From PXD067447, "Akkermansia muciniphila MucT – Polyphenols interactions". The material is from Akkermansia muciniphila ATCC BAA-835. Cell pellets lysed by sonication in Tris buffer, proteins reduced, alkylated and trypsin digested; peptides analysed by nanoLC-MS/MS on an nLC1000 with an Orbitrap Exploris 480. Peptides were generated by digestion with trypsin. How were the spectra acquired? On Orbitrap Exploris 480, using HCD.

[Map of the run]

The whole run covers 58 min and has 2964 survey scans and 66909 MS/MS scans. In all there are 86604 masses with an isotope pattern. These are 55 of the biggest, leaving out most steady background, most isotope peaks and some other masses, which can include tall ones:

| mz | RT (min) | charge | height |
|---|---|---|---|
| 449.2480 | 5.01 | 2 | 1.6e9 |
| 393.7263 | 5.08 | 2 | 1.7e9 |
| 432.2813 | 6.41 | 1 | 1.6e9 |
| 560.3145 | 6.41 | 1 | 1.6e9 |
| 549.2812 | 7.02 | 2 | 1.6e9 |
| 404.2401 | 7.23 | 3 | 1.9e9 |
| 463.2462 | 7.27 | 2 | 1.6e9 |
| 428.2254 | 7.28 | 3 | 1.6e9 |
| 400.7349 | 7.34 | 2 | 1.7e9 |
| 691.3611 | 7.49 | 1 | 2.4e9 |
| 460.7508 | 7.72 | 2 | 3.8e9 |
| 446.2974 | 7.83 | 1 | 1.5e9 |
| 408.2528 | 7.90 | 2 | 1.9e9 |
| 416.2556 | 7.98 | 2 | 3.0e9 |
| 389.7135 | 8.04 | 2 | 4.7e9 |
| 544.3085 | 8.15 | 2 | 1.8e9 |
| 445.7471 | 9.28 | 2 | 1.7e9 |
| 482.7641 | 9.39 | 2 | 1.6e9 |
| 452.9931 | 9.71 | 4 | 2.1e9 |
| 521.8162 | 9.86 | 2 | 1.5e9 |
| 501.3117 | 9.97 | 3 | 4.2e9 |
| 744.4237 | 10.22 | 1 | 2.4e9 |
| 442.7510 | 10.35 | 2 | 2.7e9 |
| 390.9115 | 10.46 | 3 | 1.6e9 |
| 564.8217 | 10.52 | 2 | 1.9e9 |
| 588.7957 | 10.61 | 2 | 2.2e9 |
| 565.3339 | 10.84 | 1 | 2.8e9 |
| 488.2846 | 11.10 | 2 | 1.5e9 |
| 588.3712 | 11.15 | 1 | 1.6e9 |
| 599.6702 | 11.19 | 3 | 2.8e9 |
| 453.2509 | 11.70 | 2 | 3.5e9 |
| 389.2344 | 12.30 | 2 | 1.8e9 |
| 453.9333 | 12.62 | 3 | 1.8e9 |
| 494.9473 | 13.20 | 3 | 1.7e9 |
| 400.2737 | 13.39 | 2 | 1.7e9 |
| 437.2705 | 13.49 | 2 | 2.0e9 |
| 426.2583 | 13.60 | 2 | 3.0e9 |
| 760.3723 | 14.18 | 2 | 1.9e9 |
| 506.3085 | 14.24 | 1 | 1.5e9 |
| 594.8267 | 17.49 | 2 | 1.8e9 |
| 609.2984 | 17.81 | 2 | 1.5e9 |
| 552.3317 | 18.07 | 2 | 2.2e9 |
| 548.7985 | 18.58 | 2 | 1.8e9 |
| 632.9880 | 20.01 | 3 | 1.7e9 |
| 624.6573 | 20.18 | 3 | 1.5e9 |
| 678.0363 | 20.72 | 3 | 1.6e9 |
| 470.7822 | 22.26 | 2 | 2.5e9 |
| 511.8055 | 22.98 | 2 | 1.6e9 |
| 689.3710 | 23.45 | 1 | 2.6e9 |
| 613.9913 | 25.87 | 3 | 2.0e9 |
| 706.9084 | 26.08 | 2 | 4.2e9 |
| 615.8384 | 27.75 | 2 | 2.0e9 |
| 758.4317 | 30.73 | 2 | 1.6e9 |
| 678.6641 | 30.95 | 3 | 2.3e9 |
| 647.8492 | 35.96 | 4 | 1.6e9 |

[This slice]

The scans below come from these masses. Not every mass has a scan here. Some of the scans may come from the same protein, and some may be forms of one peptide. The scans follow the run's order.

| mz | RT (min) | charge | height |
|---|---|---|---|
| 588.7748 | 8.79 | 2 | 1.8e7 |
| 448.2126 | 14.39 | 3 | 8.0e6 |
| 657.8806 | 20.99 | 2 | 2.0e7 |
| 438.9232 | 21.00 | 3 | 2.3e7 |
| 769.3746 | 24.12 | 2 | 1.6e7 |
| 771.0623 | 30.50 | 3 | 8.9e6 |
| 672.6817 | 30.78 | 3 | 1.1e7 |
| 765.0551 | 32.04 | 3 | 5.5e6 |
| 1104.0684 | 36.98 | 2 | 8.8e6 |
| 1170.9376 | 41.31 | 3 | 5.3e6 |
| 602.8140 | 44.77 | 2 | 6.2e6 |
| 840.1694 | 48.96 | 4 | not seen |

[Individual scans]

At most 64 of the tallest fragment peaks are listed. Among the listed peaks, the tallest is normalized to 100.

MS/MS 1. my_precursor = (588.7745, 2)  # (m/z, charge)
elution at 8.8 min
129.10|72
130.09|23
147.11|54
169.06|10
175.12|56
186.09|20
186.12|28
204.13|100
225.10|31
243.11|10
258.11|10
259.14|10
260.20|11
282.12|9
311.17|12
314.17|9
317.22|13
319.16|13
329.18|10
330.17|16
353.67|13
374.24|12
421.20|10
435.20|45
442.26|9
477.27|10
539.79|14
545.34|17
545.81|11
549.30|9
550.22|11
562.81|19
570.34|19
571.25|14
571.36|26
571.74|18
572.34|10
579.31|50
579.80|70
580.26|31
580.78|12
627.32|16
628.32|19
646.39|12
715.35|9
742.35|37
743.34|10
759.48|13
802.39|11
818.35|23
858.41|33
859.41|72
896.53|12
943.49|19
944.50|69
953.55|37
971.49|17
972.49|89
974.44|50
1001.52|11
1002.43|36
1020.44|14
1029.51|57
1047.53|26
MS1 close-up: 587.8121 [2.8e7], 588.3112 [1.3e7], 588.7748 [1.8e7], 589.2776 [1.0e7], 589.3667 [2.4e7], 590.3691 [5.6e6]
Likeliest peptide: GQGVERDMER (99%)
Protein: Sel1 domain protein repeat-containing protein (Amuc_0225, B2UMB9)
Matched peaks:
ion	m/z
y(1)	175.12
y(3)	435.20
y(4)	550.22
y(5)^2	353.67
b(2)	186.09
b(3)	243.11
b(6)	627.32
b(6)^2	314.17
b(7)	742.35
b(9)	1002.43
y(6)-NH3	818.35
y(8)-NH3	974.44
b(2)-NH3	169.06
b(3)-H2O	225.10
parent-NH3^2	580.26

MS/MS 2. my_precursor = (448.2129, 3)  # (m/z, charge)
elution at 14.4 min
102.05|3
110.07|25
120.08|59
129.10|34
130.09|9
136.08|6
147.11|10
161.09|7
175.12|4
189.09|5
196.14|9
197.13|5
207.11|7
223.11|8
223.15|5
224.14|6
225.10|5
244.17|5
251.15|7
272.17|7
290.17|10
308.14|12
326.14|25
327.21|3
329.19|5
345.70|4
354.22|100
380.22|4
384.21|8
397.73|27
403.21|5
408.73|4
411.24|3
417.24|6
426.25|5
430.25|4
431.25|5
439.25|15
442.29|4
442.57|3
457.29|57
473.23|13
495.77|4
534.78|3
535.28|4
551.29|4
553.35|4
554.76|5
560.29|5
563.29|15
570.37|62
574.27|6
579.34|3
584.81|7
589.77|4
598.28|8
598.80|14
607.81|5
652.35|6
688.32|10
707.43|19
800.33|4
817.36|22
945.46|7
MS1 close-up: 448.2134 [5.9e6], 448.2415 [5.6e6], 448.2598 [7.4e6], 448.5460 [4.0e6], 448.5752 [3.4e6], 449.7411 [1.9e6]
Likeliest peptide: FSYKENGNMPR (99%)
Protein: Terpene cyclase/mutase family protein (Amuc_1123, B2UR64)
Matched peaks:
ion	m/z
y(1)	175.12
y(2)	272.17
y(3)	403.21
y(5)	574.27
y(6)	688.32
y(7)	817.36
y(8)	945.46
y(8)^2	473.23
y(9)^2	554.76
y(10)^2	598.28
y(7)-NH3	800.33
y(10)-NH3^2	589.77
a(2)	207.11
imm(E)	102.05
imm(F)	120.08
imm(Y)	136.08

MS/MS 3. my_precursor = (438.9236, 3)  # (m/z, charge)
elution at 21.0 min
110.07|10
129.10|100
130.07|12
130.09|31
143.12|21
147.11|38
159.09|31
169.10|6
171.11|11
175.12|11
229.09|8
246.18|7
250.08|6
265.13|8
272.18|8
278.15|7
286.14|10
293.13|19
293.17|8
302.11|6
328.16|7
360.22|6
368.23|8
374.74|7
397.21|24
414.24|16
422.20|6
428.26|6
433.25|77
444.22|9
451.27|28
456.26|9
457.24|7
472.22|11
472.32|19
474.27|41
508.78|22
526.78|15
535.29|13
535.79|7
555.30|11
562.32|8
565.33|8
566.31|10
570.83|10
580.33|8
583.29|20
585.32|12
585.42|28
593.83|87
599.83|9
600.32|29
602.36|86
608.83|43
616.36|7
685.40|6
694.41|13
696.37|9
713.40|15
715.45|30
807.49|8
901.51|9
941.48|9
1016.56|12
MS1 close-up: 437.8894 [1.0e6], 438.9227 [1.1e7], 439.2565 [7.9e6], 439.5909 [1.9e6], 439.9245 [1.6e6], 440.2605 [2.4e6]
Likeliest peptide: KGLDWIKNNVK (99%)
Protein: Terpene cyclase/mutase family protein (Amuc_1123, B2UR64)
Matched peaks:
ion	m/z
y(1)	147.11
y(2)	246.18
y(3)	360.22
y(4)	474.27
y(5)	602.36
y(6)	715.45
y(7)^2	451.27
y(8)	1016.56
y(8)^2	508.78
y(9)^2	565.33
y(10)^2	593.83
b(4)	414.24
b(5)	600.32
b(6)	713.40
b(9)^2	535.29
y(1)-H2O	129.10
y(1)-NH3	130.09
y(4)-H2O	456.26
y(4)-NH3	457.24
y(5)-NH3^2	293.17
y(10)-NH3^2	585.32
b(2)-NH3	169.10
b(4)-NH3	397.21
b(5)-NH3	583.29
b(6)-NH3	696.37
b(9)-NH3^2	526.78
a(6)	685.40
parent-NH3^3	433.25
int. GL-CO	143.12
int. GL	171.11
int. NN	229.09
int. GLD	286.14
int. DW	302.11
int. NNV	328.16
int. GLDW	472.22
imm(W)	159.09

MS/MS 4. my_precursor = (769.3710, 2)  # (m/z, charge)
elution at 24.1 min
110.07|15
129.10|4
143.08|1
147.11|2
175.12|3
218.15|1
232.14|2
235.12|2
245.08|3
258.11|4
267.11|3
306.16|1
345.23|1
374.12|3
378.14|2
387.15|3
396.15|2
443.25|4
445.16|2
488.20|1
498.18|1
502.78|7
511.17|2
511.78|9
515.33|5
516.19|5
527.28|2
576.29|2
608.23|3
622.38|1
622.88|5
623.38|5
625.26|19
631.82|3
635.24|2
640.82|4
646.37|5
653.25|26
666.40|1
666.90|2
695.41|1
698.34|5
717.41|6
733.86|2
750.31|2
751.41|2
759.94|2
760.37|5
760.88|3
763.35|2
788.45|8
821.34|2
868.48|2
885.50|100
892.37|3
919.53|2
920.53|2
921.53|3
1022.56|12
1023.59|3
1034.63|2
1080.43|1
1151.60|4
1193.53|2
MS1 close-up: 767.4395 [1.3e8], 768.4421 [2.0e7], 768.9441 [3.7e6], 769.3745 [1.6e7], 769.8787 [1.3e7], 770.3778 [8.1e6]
Likeliest peptide: AADEEHPAAMGLLGR (90%)
Protein: Sel1 domain protein repeat-containing protein (Amuc_0225, B2UMB9)
Matched peaks:
ion	m/z
y(1)	175.12
y(2)	232.14
y(3)	345.23
y(5)	515.33
y(6)	646.37
y(7)	717.41
y(8)	788.45
y(9)	885.50
y(9)^2	443.25
y(10)	1022.56
y(10)^2	511.78
y(11)	1151.60
y(12)^2	640.82
y(13)^2	698.34
y(14)^2	733.86
b(2)	143.08
b(3)	258.11
b(4)	387.15
b(5)	516.19
b(6)	653.25
b(7)	750.31
b(8)	821.34
b(9)	892.37
b(11)	1080.43
b(12)	1193.53
y(9)-NH3	868.48
y(12)-H2O^2	631.82
b(5)-H2O	498.18
b(6)-H2O	635.24
a(5)	488.20
a(6)	625.26
parent-H2O^2	760.37
int. HP	235.12
int. DE	245.08
int. EH	267.11
int. HPA	306.16
int. DEE	374.12
int. EEH-H2O	378.14
int. EEH	396.15
int. ADEE	445.16
int. DEEH	511.17
imm(H)	110.07

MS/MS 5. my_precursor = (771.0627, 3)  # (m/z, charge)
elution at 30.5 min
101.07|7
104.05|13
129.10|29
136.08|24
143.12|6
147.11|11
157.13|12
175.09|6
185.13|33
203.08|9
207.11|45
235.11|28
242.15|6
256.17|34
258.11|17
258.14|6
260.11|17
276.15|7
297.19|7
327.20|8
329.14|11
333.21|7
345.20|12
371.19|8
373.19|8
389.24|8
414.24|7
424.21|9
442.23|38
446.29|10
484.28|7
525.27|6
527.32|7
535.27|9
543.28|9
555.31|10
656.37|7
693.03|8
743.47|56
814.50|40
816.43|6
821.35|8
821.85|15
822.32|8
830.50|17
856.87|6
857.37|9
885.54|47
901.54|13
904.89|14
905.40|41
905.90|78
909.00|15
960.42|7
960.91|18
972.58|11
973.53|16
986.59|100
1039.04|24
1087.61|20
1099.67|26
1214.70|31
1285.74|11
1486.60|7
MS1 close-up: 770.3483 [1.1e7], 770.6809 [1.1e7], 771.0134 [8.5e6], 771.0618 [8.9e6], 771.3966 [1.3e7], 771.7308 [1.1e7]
Likeliest peptide: AYMEGKMGVEKDAASGLALLEK (99%)
Protein: Sel1 domain protein repeat-containing protein (Amuc_0225, B2UMB9)
Matched peaks:
ion	m/z
y(1)	147.11
y(2)	276.15
y(3)	389.24
y(7)	743.47
y(8)	830.50
y(9)	901.54
y(10)	972.58
y(11)	1087.61
y(16)^2	816.43
y(18)^2	909.00
y(19)^2	973.53
y(20)^2	1039.04
y(20)^3	693.03
b(2)	235.11
y(1)-H2O	129.10
y(2)-H2O	258.14
a(2)	207.11
int. GLA	242.15
int. DAA	258.11
int. GVEK	414.24
imm(M)	104.05
imm(Y)	136.08
Probably co-isolated: LAAADITAAPTVLSVK/2 at m/z 770.95, with b(2) 185.13, b(3) 256.17, b(4) 327.20, y(3) 333.21, b(5) 442.23, y(4) 446.29, b(6) 555.31, b(7) 656.37, y(8) 814.50, y(9) 885.54, y(10) 986.59, y(11) 1099.67, y(12) 1214.70, y(13) 1285.74

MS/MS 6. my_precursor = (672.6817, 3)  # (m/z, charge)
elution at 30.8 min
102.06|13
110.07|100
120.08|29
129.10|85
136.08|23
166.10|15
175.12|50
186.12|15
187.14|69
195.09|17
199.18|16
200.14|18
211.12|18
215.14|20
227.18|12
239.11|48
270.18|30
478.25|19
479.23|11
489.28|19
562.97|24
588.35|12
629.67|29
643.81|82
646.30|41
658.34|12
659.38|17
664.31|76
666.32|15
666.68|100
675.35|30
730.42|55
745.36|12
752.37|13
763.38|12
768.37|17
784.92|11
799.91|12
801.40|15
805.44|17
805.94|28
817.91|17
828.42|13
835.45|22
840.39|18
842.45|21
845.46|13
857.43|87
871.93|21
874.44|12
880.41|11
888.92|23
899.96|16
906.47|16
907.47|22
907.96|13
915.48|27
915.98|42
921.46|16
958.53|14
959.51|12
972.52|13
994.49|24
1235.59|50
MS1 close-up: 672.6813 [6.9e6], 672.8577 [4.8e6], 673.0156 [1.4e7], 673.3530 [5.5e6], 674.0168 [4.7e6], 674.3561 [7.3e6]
Likeliest peptide: EAETWRERLDAAVAGSVR (99%)
Protein: Sel1 domain protein repeat-containing protein (Amuc_0225, B2UMB9)
Matched peaks:
ion	m/z
y(1)	175.12
y(5)	489.28
y(6)	588.35
y(7)	659.38
y(8)	730.42
y(9)	845.46
y(10)	958.53
y(15)^3	562.97
y(17)^3	629.67
b(10)^2	643.81
b(14)^2	799.91
b(15)^2	828.42
b(16)^2	871.93
b(17)^2	921.46
y(14)-NH3^2	784.92
y(15)-NH3^2	835.45
y(16)-NH3^2	899.96
a(1)	102.06
parent-H2O^3	666.68

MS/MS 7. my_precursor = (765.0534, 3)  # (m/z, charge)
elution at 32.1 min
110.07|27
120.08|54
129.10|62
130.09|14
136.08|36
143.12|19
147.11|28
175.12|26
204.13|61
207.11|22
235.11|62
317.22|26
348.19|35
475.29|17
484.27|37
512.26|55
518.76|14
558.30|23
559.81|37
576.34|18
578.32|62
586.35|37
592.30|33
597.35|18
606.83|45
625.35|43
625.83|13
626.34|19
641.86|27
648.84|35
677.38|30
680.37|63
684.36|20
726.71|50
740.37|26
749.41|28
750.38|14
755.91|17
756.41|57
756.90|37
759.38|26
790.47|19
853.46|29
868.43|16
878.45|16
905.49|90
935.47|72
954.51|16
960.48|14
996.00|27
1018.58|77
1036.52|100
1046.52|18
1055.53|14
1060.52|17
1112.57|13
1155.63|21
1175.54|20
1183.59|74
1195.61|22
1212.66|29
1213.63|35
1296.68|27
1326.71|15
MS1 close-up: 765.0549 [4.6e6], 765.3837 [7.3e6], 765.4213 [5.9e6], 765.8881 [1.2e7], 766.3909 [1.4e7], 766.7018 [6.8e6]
Likeliest peptide: DAVAAREWFEYGLARPGTQR (90%)
Protein: Sel1 domain protein repeat-containing protein (Amuc_0225, B2UMB9)
Matched peaks:
ion	m/z
y(1)	175.12
y(5)	558.30
y(10)^2	559.81
y(19)^3	726.71
b(9)	1046.52
b(10)	1175.54
b(15)^2	868.43
b(18)^2	996.00
y(16)-NH3^2	960.48
parent-NH3^3	759.38
imm(F)	120.08
imm(Y)	136.08
Probably co-isolated: GLFGHIDITTGTLGK/2 at m/z 765.42, with y(1) 147.11, y(2) 204.13, y(3) 317.22, y(5) 475.29, b(5) 512.26, y(6) 576.34, b(6) 625.35, y(7) 677.38, b(7) 740.37, y(8) 790.47, b(8) 853.46, y(9) 905.49, b(9) 954.51, y(10) 1018.58, b(11) 1112.57, y(11) 1155.63, y(12) 1212.66, b(13) 1326.71

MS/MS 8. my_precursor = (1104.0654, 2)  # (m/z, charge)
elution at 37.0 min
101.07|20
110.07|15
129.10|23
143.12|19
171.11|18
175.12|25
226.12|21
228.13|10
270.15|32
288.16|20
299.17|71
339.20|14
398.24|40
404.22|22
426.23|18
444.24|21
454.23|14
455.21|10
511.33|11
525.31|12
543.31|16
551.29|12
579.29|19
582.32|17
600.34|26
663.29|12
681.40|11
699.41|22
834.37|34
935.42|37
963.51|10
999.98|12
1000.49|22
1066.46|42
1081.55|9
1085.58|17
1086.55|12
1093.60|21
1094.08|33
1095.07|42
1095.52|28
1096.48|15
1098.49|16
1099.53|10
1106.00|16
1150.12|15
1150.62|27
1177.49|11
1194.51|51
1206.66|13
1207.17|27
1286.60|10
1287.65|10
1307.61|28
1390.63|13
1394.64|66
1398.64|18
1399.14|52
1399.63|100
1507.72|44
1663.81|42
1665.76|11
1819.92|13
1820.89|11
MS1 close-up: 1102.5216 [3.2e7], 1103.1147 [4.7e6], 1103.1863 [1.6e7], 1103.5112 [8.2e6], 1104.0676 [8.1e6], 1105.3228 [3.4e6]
Likeliest peptide: SSLVGVGVLSLQMTGNGSDSAAR with an M+1 precursor (99%)
Protein: Terpene cyclase/mutase family protein (Amuc_1123, B2UR64)
Matched peaks:
ion	m/z
y(1)	175.12
y(4)	404.22
y(9)	834.37
y(10)	935.42
y(11)	1066.46
y(12)	1194.51
y(13)	1307.61
y(14)	1394.64
y(15)	1507.72
y(17)	1663.81
y(19)	1819.92
b(3)	288.16
b(5)	444.24
b(6)	543.31
b(7)	600.34
b(8)	699.41
y(12)-NH3	1177.49
b(3)-H2O	270.15
b(5)-H2O	426.23
b(6)-H2O	525.31
b(7)-H2O	582.32
b(8)-H2O	681.40
imm(Q)	101.07

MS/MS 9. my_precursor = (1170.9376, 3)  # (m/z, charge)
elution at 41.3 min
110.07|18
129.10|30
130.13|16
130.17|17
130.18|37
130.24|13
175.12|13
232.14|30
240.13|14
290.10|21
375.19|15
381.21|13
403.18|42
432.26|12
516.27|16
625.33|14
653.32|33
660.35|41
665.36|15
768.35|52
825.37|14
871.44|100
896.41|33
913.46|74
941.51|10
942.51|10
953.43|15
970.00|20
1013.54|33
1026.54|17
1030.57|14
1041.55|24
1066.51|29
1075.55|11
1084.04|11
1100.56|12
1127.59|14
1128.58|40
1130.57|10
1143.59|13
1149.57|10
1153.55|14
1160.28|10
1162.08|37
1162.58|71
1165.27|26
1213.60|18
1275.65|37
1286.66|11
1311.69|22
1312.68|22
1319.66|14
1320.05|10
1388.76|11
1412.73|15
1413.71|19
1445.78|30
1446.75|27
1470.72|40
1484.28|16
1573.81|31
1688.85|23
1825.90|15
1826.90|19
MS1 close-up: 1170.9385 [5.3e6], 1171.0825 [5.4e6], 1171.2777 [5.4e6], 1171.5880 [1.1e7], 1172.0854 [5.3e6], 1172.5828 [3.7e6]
Likeliest peptide: MGVEKDAASGLALLEKAAN(deam)GGNTPSSVYLGNIYAK (15%); alternatively MGVEKDAASGLALLEKAANGGNTPSSVYLGNIYAK with an M+1 precursor (15%)
The 1 Da shift has two readings: isotope or deamidation.
Protein: Sel1 domain protein repeat-containing protein (Amuc_0225, B2UMB9), if the peptide is right
Matched peaks for the leading candidate:
ion	m/z
y(3)	381.21
y(6)	665.36
y(8)	941.51
y(10)	1127.59
y(12)	1311.69
y(13)	1412.73
y(18)	1826.90
b(12)	1130.57
b(23)^2	1100.56
y(1)-H2O	129.10
parent-NH3^3	1165.27
y(8) M+1	942.51
y(12) M+1	1312.68

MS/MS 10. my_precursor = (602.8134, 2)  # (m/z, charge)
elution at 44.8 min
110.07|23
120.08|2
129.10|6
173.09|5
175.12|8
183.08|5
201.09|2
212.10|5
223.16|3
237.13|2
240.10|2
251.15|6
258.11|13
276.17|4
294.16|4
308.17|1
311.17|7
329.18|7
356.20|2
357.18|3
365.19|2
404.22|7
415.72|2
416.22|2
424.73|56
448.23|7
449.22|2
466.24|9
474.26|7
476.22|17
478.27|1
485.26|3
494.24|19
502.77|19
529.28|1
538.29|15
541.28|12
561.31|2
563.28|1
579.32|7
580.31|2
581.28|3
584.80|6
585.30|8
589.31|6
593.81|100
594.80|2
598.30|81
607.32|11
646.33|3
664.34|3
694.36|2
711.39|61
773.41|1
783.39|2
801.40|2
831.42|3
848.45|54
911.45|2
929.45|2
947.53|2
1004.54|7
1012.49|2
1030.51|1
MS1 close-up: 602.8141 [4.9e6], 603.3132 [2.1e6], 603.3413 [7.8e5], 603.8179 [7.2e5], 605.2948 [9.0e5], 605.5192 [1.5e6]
Likeliest peptide: no confident match

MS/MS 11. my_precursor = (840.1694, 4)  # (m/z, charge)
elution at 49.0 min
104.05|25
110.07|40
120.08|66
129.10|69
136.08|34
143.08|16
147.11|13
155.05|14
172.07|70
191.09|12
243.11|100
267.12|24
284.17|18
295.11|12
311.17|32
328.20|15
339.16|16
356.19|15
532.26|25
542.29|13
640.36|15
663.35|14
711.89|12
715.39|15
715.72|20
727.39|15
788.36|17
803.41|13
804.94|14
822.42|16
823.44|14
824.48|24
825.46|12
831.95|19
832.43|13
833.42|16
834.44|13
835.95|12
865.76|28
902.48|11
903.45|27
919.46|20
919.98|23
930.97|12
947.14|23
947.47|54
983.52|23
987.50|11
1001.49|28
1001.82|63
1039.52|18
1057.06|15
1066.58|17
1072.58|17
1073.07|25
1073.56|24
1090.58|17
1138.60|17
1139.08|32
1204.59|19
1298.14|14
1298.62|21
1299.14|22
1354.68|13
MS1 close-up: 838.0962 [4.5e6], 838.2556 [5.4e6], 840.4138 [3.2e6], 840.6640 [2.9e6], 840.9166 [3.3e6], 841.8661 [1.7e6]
Likeliest peptide: GNALYMLGMMYFKGDGADQDLNKALGLWHK (90%)
Protein: Sel1 domain protein repeat-containing protein (Amuc_0225, B2UMB9)
Matched peaks:
ion	m/z
y(1)	147.11
y(2)	284.17
y(5)	640.36
y(7)	824.48
y(12)^2	711.89
y(14)^2	804.94
y(17)^2	919.46
y(18)^2	983.52
y(19)^2	1057.06
y(20)^2	1138.60
y(23)^2	1298.14
y(23)^3	865.76
y(24)^2	1354.68
y(24)^3	903.45
y(25)^3	947.14
y(26)^3	1001.49
b(2)	172.07
b(3)	243.11
b(4)	356.19
y(1)-H2O	129.10
b(2)-NH3	155.05
b(4)-NH3	339.16
a(4)	328.20
int. YM-CO	267.12
int. YM	295.11
imm(M)	104.05
imm(H)	110.07
imm(F)	120.08
imm(Y)	136.08
y(25)^3 M+1	947.47
y(26)^3 M+1	1001.82

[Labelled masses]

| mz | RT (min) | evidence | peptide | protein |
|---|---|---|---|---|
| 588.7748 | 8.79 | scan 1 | GQGVERDMER | Sel1 domain protein repeat-containing protein (B2UMB9) |
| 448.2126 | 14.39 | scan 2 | FSYKENGNMPR | Terpene cyclase/mutase family protein (B2UR64) |
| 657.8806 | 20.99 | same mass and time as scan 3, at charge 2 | KGLDWIKNNVK | Terpene cyclase/mutase family protein (B2UR64) |
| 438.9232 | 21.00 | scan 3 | KGLDWIKNNVK | Terpene cyclase/mutase family protein (B2UR64) |
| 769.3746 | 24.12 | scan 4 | AADEEHPAAMGLLGR | Sel1 domain protein repeat-containing protein (B2UMB9) |
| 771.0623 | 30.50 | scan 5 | AYMEGKMGVEKDAASGLALLEK | Sel1 domain protein repeat-containing protein (B2UMB9) |
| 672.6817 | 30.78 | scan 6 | EAETWRERLDAAVAGSVR | Sel1 domain protein repeat-containing protein (B2UMB9) |
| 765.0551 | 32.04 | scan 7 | DAVAAREWFEYGLARPGTQR | Sel1 domain protein repeat-containing protein (B2UMB9) |
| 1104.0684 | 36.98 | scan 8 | SSLVGVGVLSLQMTGNGSDSAAR with an M+1 precursor | Terpene cyclase/mutase family protein (B2UR64) |
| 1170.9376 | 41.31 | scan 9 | MGVEKDAASGLALLEKAAN(deam)GGNTPSSVYLGNIYAK (only a guess) | Sel1 domain protein repeat-containing protein (B2UMB9), if the peptide is right |
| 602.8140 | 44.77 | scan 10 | unlabelled | - |
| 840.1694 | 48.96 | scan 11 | GNALYMLGMMYFKGDGADQDLNKALGLWHK | Sel1 domain protein repeat-containing protein (B2UMB9) |

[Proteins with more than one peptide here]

- Scans 1, 4, 5, 6, 7 and 11: 6 peptides of Sel1 domain protein repeat-containing protein (Amuc_0225, B2UMB9). These scans cover residues 51-68, 134-220 and 240-249 of its 347 residues. Scan 9 may belong here too.
- Scans 2, 3 and 8: 3 peptides of Terpene cyclase/mutase family protein (Amuc_1123, B2UR64). These scans cover residues 355-399 of its 500 residues.